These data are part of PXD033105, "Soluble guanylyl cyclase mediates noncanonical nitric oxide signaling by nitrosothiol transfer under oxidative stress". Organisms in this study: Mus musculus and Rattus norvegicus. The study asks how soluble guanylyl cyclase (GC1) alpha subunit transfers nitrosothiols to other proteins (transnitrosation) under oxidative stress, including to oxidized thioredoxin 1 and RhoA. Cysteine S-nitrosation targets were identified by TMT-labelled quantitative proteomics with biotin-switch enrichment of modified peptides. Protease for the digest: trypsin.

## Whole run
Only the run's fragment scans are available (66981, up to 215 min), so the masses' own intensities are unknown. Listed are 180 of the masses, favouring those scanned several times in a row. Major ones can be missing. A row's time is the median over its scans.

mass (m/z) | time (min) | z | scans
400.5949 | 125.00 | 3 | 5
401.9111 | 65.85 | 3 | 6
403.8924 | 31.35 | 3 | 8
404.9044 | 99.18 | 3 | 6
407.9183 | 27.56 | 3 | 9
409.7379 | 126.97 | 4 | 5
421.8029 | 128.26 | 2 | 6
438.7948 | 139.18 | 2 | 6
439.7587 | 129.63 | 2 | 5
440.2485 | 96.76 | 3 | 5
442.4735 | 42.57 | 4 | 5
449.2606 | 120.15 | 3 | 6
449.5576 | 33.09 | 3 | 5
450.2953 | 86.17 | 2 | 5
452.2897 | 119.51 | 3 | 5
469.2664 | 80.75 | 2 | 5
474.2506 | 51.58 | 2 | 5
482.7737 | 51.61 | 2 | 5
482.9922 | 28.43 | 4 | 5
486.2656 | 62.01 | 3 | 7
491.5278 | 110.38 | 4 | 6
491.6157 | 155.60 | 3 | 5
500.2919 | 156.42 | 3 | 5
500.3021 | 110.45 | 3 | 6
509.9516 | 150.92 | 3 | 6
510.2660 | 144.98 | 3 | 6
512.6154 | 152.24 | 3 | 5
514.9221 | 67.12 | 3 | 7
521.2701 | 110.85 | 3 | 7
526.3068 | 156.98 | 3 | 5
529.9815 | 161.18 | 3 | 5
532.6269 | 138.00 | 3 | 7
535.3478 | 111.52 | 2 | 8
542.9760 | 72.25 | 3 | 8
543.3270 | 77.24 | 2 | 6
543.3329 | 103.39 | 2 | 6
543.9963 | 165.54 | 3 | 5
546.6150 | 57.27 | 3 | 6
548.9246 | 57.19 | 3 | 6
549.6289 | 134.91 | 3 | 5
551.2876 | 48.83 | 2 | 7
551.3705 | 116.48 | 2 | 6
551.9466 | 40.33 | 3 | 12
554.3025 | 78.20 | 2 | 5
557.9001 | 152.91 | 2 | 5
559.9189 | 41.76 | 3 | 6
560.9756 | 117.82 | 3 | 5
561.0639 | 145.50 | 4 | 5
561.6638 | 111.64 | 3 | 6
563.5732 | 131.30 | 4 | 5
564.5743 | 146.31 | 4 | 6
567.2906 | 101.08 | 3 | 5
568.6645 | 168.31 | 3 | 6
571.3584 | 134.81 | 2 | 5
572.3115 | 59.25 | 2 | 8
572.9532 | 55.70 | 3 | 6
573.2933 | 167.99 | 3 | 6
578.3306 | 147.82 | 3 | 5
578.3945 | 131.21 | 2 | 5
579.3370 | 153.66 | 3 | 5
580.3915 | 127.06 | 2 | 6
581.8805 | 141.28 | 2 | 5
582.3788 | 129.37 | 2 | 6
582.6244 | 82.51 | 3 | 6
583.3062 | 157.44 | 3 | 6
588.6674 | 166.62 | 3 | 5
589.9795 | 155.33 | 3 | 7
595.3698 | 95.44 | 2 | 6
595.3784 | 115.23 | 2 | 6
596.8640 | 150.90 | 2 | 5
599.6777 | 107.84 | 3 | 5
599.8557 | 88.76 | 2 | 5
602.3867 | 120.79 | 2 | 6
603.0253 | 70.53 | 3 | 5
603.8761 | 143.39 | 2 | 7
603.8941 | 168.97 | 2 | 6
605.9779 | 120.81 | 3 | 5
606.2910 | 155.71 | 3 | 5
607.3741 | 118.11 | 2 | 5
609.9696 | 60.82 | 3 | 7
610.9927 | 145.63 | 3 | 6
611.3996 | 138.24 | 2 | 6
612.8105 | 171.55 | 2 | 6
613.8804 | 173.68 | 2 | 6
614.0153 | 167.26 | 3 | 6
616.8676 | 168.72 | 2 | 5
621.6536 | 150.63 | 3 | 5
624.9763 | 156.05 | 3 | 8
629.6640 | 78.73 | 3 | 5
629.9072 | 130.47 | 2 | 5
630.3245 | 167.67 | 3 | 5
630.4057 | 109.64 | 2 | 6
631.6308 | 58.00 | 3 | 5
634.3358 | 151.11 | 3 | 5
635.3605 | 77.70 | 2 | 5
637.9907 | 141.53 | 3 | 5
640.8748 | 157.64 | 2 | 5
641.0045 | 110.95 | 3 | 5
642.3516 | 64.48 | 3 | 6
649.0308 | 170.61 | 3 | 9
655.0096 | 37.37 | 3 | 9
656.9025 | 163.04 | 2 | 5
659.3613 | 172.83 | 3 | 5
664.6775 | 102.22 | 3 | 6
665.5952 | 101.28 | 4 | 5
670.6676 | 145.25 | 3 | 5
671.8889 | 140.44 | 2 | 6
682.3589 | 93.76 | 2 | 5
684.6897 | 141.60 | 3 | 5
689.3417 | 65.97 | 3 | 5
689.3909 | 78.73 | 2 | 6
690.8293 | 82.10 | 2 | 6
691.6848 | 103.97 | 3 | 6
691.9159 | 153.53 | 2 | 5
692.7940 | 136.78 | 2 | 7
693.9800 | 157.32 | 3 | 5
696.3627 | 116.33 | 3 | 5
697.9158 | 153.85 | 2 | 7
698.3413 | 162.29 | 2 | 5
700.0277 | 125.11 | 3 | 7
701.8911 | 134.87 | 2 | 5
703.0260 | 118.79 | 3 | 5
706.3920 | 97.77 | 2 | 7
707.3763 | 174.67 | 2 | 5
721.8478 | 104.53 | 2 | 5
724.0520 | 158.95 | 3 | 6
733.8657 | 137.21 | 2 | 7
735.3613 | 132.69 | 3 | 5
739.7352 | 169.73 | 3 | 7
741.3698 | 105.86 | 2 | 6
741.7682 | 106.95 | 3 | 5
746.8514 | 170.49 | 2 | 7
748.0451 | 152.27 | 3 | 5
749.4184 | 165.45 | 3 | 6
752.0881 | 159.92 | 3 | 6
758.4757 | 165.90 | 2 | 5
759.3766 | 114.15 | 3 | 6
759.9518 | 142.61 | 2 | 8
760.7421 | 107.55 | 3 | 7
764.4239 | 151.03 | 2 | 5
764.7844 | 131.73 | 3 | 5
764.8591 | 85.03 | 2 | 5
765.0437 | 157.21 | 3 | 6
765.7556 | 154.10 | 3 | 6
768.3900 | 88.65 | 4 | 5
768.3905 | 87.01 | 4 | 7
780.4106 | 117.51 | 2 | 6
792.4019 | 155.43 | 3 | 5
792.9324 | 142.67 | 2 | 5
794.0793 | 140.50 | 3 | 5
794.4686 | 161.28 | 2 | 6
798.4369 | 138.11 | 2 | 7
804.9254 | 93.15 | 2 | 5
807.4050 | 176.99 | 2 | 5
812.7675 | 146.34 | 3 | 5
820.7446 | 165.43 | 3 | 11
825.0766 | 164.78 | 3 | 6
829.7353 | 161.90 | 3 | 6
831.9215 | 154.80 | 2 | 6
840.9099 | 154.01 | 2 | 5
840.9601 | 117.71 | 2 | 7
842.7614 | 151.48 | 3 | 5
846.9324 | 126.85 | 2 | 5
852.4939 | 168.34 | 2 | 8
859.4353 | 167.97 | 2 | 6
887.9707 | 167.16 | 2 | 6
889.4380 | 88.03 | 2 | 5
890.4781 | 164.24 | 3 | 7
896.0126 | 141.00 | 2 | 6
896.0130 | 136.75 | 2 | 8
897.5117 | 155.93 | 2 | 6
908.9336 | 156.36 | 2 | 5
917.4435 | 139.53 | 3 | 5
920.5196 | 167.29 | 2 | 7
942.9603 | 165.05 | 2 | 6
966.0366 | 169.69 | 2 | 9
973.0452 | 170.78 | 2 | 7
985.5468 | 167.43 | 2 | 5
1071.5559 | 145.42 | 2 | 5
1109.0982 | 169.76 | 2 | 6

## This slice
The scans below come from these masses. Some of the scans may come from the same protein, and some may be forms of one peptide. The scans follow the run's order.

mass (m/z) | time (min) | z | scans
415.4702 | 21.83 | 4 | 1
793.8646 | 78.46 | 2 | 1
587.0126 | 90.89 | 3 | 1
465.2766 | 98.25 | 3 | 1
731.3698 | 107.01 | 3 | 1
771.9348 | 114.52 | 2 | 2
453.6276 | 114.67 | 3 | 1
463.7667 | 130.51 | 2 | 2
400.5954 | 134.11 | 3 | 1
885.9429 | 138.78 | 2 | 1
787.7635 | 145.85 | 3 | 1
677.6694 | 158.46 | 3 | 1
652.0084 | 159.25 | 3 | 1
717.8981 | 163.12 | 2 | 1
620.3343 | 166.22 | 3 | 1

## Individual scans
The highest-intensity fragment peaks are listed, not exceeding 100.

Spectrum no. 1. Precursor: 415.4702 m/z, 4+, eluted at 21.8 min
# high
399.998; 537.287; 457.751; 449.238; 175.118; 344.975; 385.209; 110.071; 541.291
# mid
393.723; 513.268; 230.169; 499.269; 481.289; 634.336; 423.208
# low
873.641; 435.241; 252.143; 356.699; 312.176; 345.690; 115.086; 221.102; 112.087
Top candidate: [+229.1629]-DRGPGGQQPPQHR [firm]
Source protein: Neurabin-2 (Ppp1r9b, O35274, Rattus norvegicus)
Matched peaks: 110.071 immonium H | 112.087 immonium R-NH3 | 175.118 y1 | 230.169 intact tag | 312.176 y2 | 356.699 b5^2 | 385.209 b6^2 | 423.208 y3-NH3 | 449.238 b7^2 | 513.268 b8^2 | 537.287 y4 | 541.291 b3-NH3 | 634.336 y5

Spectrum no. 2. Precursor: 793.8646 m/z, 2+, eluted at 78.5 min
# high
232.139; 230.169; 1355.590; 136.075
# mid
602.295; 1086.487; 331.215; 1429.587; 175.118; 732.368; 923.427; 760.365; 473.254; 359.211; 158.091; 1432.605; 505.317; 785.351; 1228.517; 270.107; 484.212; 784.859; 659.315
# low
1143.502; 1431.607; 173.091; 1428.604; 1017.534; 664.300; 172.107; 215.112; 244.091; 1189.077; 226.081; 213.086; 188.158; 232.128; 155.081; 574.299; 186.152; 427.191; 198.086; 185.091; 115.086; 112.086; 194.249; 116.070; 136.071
Top candidate: [+229.1629]-ENEGTYYGPDGR [firm]
Source protein: Ceruloplasmin (Cp, P13635, Rattus norvegicus)
Matched peaks: 112.086 immonium R-NH3 | 136.075 immonium Y | 155.081 internal-GP | 158.091 y1-NH3 | 175.118 y1 | 185.091 internal-PD-CO | 213.086 internal-PD | 215.112 y2-NH3 | 226.081 internal-NE-H2O | 230.169 intact tag | 232.139 y2 | 244.091 internal-NE | 270.107 internal-GPD | 331.215 a1 | 359.211 b1 | 427.191 y4-NH3 | 473.254 b2 | 484.212 y5-NH3 | 574.299 a3 | 602.295 b3 | 659.315 b4 | 664.300 y6 | 732.368 a5 | 760.365 b5 | 784.859 prec-H2O^2 | 785.351 prec-NH3^2 | 923.427 b6 | 1086.487 b7 | 1143.502 b8 | 1228.517 y11 | 1355.590 b10

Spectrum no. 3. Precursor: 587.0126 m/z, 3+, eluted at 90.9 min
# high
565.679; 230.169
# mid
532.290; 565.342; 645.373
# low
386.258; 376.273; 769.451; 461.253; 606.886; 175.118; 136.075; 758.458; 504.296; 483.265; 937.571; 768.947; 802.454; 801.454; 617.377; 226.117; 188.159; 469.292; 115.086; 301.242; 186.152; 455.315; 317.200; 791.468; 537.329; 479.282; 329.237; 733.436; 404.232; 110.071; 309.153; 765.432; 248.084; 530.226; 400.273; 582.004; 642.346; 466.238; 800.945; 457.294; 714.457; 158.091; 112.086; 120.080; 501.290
Top candidate: [+229.1629]-SSGALLPK[+229.1629]PQM[+15.9949]R [firm]
Source protein: Cytochrome c oxidase subunit 6C-2 (Cox6c2, P11951, Rattus norvegicus) (or a close relative)
Matched peaks: 112.086 immonium R-NH3 | 158.091 y1-NH3 | 175.118 y1 | 230.169 intact tag | 317.200 b1 | 404.232 b2 | 461.253 b3 | 469.292 y6-CH4SO^2 | 483.265 y4-CH4SO | 501.290 y6^2 | 504.296 a4 | 532.290 b4 | 565.679 prec-CH4SO^3 | 606.886 b8^2 | 617.377 a5 | 645.373 b5 | 758.458 b6 | 937.571 y6-CH4SO

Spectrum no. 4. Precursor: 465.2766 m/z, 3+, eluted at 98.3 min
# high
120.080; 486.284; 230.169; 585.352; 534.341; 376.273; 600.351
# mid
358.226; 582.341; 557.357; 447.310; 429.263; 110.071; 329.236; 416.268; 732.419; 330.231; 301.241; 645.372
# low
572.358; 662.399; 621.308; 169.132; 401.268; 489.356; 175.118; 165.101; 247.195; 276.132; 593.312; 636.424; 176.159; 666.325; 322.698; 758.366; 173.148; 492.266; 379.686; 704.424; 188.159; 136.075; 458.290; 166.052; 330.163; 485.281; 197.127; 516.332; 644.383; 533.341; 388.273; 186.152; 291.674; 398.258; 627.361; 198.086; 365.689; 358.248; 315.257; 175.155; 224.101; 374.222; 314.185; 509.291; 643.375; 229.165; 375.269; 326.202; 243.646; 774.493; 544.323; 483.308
Top candidate: [+229.1629]-QAGVFQSAK[+229.1629] [firm]
Source protein: Cytochrome c oxidase subunit 6C-2 (Cox6c2, P11951, Rattus norvegicus)
Matched peaks: 120.080 immonium F | 230.169 intact tag | 276.132 internal-FQ | 322.698 y4-H2O^2 | 330.231 a1 | 358.226 b1 | 376.273 y1 | 401.268 a2 | 429.263 b2 | 447.310 y2 | 458.290 a3 | 486.284 b3 | 516.332 y3-H2O | 534.341 y3 | 557.357 a4 | 585.352 b4 | 644.383 y4-H2O | 645.372 y4-NH3 | 662.399 y4 | 704.424 a5 | 732.419 b5

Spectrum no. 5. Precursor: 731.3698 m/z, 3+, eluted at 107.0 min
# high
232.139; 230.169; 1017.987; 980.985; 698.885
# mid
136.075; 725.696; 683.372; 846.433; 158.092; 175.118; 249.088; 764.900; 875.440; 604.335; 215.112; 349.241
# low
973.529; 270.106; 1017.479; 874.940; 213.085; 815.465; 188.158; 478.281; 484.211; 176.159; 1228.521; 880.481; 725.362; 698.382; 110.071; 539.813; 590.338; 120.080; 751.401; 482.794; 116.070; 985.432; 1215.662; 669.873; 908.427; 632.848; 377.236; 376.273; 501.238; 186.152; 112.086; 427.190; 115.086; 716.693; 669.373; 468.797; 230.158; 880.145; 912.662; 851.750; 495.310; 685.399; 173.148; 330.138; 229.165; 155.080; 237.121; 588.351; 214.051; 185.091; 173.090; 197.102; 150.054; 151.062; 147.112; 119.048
Against scan 2, this peptide measures about 605.37 Da heavier. Shared peaks include scan 2's y1, y2 and y11.
Top candidate: [+229.1629]-FTK[+229.1629]ENEGTYYGPDGR [firm]
Source protein: Ceruloplasmin (Cp, P13635, Rattus norvegicus)
Matched peaks: 112.086 immonium R-NH3 | 120.080 immonium F | 136.075 immonium Y | 155.080 internal-GP | 158.092 y1-NH3 | 175.118 y1 | 185.091 internal-PD-CO | 213.085 internal-PD | 215.112 y2-NH3 | 230.169 intact tag | 232.139 y2 | 270.106 internal-GPD | 330.138 y3-NH3 | 349.241 a1 | 377.236 b1 | 427.190 y4-NH3 | 478.281 b2 | 482.794 b4^2 | 484.211 y5-NH3 | 501.238 y5 | 539.813 b5^2 | 588.351 internal-TK[+229.1629]E | 604.335 b6^2 | 632.848 b7^2 | 683.372 b8^2 | 725.362 prec-H2O^3 | 725.696 prec-NH3^3 | 764.900 b9^2 | 846.433 b10^2 | 874.940 b11^2 | 875.440 b11^2 isotope | 908.427 y14^2 | 980.985 b13^2 | 985.432 y9 | 1228.521 y11

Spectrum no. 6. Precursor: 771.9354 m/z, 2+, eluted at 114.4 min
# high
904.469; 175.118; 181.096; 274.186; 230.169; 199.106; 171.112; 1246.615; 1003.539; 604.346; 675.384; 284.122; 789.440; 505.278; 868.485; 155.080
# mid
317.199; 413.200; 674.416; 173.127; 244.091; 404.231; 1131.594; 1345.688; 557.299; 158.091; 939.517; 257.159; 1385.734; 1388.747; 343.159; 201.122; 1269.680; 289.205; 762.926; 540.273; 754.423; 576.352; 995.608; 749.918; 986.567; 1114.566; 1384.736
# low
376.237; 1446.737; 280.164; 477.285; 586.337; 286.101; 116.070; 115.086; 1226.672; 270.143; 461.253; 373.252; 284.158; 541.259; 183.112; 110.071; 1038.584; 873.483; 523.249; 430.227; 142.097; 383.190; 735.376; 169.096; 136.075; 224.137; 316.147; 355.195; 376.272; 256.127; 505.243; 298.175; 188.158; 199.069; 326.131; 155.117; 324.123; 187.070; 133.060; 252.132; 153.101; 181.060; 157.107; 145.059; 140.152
Top candidate: [+229.1629]-SSTVAPTLPGEVR [firm]
Source protein: Ceruloplasmin (Cp, P13635, Rattus norvegicus)
Matched peaks: 157.107 y1-H2O | 158.091 y1-NH3 | 175.118 y1 | 230.169 intact tag | 252.132 internal-APT-H2O | 257.159 y2-NH3 | 270.143 internal-APT | 274.186 y2 | 284.122 internal-PGE | 289.205 a1 | 317.199 b1 | 376.237 a2 | 383.190 internal-PGEV | 404.231 b2 | 461.253 y9-H2O^2 | 477.285 a3 | 505.278 b3 | 540.273 y5-NH3 | 557.299 y5 | 576.352 a4 | 586.337 b4-H2O | 604.346 b4 | 675.384 b5 | 754.423 b6-H2O | 762.926 prec-H2O^2 | 868.485 y8 | 873.483 b7 | 939.517 y9 | 986.567 b8 | 1038.584 y10 | 1226.672 y12 | 1269.680 b11

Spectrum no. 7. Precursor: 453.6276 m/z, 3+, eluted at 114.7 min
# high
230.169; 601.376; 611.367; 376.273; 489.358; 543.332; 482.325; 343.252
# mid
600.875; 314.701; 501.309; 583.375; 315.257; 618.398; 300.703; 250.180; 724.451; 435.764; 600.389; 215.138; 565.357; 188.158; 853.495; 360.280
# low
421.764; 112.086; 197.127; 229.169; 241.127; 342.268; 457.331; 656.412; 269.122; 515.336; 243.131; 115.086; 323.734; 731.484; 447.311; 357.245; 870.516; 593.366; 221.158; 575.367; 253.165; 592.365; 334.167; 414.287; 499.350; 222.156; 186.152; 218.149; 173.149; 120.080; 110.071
Top candidate: no confident match

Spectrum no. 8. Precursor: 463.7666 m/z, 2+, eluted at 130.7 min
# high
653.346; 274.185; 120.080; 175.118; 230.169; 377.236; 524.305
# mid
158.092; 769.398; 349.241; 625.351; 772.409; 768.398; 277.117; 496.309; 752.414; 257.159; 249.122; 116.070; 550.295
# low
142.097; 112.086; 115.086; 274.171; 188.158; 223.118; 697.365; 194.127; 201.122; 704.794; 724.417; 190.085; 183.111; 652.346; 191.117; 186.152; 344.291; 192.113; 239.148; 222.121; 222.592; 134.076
Top candidate: no peptide assigned

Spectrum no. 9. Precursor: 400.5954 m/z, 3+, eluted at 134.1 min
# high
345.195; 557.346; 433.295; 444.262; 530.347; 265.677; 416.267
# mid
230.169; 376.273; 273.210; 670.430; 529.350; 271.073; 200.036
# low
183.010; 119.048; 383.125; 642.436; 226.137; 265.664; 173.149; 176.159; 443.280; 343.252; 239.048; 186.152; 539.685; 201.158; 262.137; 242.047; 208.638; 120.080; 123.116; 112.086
Top candidate: [+229.1629]-DVLIPGK[+229.1629] [firm]
Source protein: Endoplasmic reticulum resident protein 44 (Erp44, Q9D1Q6, Mus musculus)
Matched peaks: 208.638 y2-NH3^2 | 230.169 intact tag | 265.677 y3^2 | 345.195 b1 | 376.273 y1 | 416.267 a2 | 433.295 y2 | 444.262 b2 | 529.350 a3 | 530.347 y3 | 557.346 b3 | 642.436 a4 | 670.430 b4

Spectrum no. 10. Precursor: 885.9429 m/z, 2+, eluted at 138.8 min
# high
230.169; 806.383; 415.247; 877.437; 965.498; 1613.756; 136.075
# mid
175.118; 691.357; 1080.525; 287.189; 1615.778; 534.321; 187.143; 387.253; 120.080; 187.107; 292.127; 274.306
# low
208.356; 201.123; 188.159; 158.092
Top candidate: [+229.1629]-GQFEDVTLYQGER [good]
Source protein: Ceruloplasmin (Cp, P13635, Rattus norvegicus)
Matched peaks: 120.080 immonium F | 136.075 immonium Y | 158.092 y1-NH3 | 175.118 y1 | 201.123 internal-VT | 230.169 intact tag | 287.189 b1 | 292.127 internal-YQ | 387.253 a2 | 415.247 b2 | 534.321 a3 | 691.357 b4 | 806.383 b5 | 965.498 y8 | 1080.525 y9

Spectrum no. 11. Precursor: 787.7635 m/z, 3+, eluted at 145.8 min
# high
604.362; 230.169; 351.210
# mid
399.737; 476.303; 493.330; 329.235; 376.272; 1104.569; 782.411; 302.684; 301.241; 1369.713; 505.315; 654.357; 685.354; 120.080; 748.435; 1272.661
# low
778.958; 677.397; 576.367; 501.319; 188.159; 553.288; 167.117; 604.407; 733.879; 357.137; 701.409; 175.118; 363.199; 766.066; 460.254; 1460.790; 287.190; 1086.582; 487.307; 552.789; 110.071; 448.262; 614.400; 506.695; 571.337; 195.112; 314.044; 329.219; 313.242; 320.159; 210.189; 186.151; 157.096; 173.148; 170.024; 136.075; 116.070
Top candidate: [+229.1629]-VFQPPPPPPAPSGDAATEK[+229.1629] [firm]
Source protein: Neurabin-2 (Ppp1r9b, O35274, Rattus norvegicus)
Matched peaks: 120.080 immonium F | 167.117 internal-PP-CO | 195.112 internal-PP | 230.169 intact tag | 301.241 a1 | 329.235 b1 | 357.137 internal-PSGD | 363.199 internal-PPPA | 376.272 y1 | 460.254 internal-PPPPA | 476.303 b2 | 487.307 y2-H2O | 505.315 y2 | 552.789 y9^2 | 576.367 a3 | 604.362 b3 | 677.397 y4 | 685.354 y12^2 | 701.409 b4 | 733.879 y13^2 | 748.435 y5 | 782.411 y14^2 | 1104.569 y9 | 1272.661 y11 | 1369.713 y12

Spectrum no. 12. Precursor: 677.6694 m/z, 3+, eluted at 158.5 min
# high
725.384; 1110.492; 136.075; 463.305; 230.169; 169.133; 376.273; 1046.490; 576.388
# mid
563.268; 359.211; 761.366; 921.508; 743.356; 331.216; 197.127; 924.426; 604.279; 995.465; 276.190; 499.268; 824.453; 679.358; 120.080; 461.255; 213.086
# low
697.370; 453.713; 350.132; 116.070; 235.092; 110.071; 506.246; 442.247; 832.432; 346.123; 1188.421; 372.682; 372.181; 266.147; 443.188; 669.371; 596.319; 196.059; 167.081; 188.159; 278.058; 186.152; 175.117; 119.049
Top candidate: [+229.1629]-EM[+15.9949]GPTYADPVC[+45.9877]LSK[+229.1629] [firm]
Source protein: Ceruloplasmin (Cp, P13635, Rattus norvegicus)
Matched peaks: 136.075 immonium Y | 169.133 internal-PV-CO | 197.127 internal-PV | 213.086 internal-DP | 230.169 intact tag | 331.216 a1 | 346.123 internal-PVC[+45.9877] | 350.132 internal-YAD | 359.211 b1 | 376.273 y1 | 442.247 b2-CH4SO | 461.255 y6^2 | 463.305 y2 | 499.268 b3-CH4SO | 506.246 b2 | 563.268 b3 | 576.388 y3 | 596.319 b4-CH4SO | 697.370 b5-CH4SO | 725.384 y4 | 743.356 b5-H2O | 761.366 b5 | 824.453 y5 | 921.508 y6 | 924.426 b6 | 995.465 b7 | 1046.490 b8-CH4SO | 1110.492 b8

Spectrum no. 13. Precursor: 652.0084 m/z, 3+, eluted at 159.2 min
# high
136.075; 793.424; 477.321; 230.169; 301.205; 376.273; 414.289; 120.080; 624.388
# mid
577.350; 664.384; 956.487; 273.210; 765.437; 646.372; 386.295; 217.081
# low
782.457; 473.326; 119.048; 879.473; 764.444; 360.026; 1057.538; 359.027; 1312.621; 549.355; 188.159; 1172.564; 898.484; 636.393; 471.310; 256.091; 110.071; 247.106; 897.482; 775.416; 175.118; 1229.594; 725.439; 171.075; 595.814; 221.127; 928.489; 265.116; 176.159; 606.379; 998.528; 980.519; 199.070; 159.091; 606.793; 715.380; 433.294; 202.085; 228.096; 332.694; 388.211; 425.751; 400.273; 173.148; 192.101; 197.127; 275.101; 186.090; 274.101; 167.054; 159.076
Top candidate: [+229.1629]-ALYSEYTDGTFTK[+229.1629] [firm]
Source protein: Ceruloplasmin (Cp, P13635, Rattus norvegicus)
Matched peaks: 120.080 immonium F | 136.075 immonium Y | 159.076 internal-GT | 199.070 internal-SE-H2O | 217.081 internal-SE | 230.169 intact tag | 247.106 internal-YT-H2O | 256.091 internal-TDG-H2O | 265.116 internal-YT | 273.210 a1 | 274.101 internal-TDG | 301.205 b1 | 376.273 y1 | 386.295 a2 | 414.289 b2 | 477.321 y2 | 549.355 a3 | 577.350 b3 | 606.379 y3-H2O | 624.388 y3 | 646.372 b4-H2O | 664.384 b4 | 725.439 y4 | 764.444 y5-H2O | 765.437 y5-NH3 | 775.416 b5-H2O | 782.457 y5 | 793.424 b5 | 879.473 y6-H2O | 897.482 y6 | 928.489 a6 | 956.487 b6 | 980.519 y7-H2O | 998.528 y7 | 1057.538 b7 | 1172.564 b8 | 1312.621 b10-H2O

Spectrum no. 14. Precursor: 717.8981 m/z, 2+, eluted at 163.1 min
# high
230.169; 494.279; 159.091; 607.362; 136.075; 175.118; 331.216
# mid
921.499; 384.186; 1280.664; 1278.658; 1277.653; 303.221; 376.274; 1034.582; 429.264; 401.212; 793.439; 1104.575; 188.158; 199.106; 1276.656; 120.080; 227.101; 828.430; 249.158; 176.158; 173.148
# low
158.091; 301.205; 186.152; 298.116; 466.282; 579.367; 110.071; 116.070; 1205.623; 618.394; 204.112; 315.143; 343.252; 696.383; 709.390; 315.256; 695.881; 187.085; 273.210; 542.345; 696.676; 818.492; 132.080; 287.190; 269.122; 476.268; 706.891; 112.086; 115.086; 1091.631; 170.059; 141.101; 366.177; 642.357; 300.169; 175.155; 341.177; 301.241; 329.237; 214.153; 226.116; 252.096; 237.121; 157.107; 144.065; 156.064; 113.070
Top candidate: [+229.1629]-TYIWQIPER [firm]
Source protein: Ceruloplasmin (Cp, P13635, Rattus norvegicus)
Matched peaks: 112.086 immonium R-NH3 | 136.075 immonium Y | 157.107 y1-H2O | 158.091 y1-NH3 | 159.091 immonium W | 175.118 y1 | 199.106 internal-PE-CO | 227.101 internal-PE | 230.169 intact tag | 300.169 internal-IW | 303.221 a1 | 315.143 internal-WQ | 331.216 b1 | 384.186 y3-NH3 | 401.212 y3 | 466.282 a2 | 476.268 b2-H2O | 494.279 b2 | 579.367 a3 | 607.362 b3 | 642.357 y5 | 709.390 prec-NH3^2 | 793.439 b4 | 828.430 y6 | 921.499 b5 | 1034.582 b6 | 1104.575 y8

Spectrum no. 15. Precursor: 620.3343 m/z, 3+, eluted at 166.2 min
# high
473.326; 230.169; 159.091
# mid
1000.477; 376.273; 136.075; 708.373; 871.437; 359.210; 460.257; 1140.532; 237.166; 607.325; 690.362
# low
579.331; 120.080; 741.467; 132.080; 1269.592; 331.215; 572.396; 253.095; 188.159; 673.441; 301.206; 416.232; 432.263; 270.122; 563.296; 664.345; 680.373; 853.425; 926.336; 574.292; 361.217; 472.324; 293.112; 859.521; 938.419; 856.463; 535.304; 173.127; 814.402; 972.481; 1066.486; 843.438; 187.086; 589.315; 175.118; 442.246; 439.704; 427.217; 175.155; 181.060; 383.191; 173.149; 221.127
Top candidate: [+229.1629]-ETFTYEWTVPK[+229.1629] [firm]
Source protein: Ceruloplasmin (Cp, P13635, Rattus norvegicus)
Matched peaks: 120.080 immonium F | 136.075 immonium Y | 159.091 immonium W | 230.169 intact tag | 237.166 y2^2 | 293.112 internal-YE | 331.215 a1 | 359.210 b1 | 376.273 y1 | 432.263 a2 | 442.246 b2-H2O | 460.257 b2 | 473.326 y2 | 572.396 y3 | 579.331 a3 | 589.315 b3-H2O | 607.325 b3 | 673.441 y4 | 680.373 a4 | 690.362 b4-H2O | 708.373 b4 | 843.438 a5 | 853.425 b5-H2O | 859.521 y5 | 871.437 b5 | 972.481 a6 | 1000.477 b6 | 1269.592 b8-H2O

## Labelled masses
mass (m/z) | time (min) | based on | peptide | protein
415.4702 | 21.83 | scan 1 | [+229.1629]-DRGPGGQQPPQHR | Ppp1r9b
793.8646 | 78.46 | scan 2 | [+229.1629]-ENEGTYYGPDGR | Cp
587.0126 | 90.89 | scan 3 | [+229.1629]-SSGALLPK[+229.1629]PQM[+15.9949]R | Cox6c2 (or a close relative)
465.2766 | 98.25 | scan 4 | [+229.1629]-QAGVFQSAK[+229.1629] | Cox6c2
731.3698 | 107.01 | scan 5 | [+229.1629]-FTK[+229.1629]ENEGTYYGPDGR | Cp
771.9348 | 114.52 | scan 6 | [+229.1629]-SSTVAPTLPGEVR | Cp
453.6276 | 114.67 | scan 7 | no label | -
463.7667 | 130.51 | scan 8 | no label | -
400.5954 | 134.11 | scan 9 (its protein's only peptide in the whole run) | [+229.1629]-DVLIPGK[+229.1629] | Erp44 (rests on one peptide)
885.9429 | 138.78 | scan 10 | [+229.1629]-GQFEDVTLYQGER | Cp
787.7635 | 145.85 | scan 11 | [+229.1629]-VFQPPPPPPAPSGDAATEK[+229.1629] | Ppp1r9b
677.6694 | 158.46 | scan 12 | [+229.1629]-EM[+15.9949]GPTYADPVC[+45.9877]LSK[+229.1629] | Cp
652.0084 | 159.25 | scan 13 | [+229.1629]-ALYSEYTDGTFTK[+229.1629] | Cp
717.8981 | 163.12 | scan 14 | [+229.1629]-TYIWQIPER | Cp
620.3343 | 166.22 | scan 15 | [+229.1629]-ETFTYEWTVPK[+229.1629] | Cp

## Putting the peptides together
- Scans 1 and 11: 2 peptides of Neurabin-2 (Ppp1r9b, O35274, Rattus norvegicus). These scans cover residues 250-281 of its 817 residues.
- Scans 2, 5, 6, 10, 12, 13, 14 and 15: 8 peptides of Ceruloplasmin (Cp, P13635, Rattus norvegicus). These scans cover residues 70-82, 481-495, 507-531, 714-726 and 837-858 of its 1059 residues.
- Scans 3 and 4: 2 peptides of Cytochrome c oxidase subunit 6C-2 (Cox6c2, P11951, Rattus norvegicus). These scans cover residues 2-13 and 68-76 of its 76 residues. 1 of the peptides could also come from a close relative.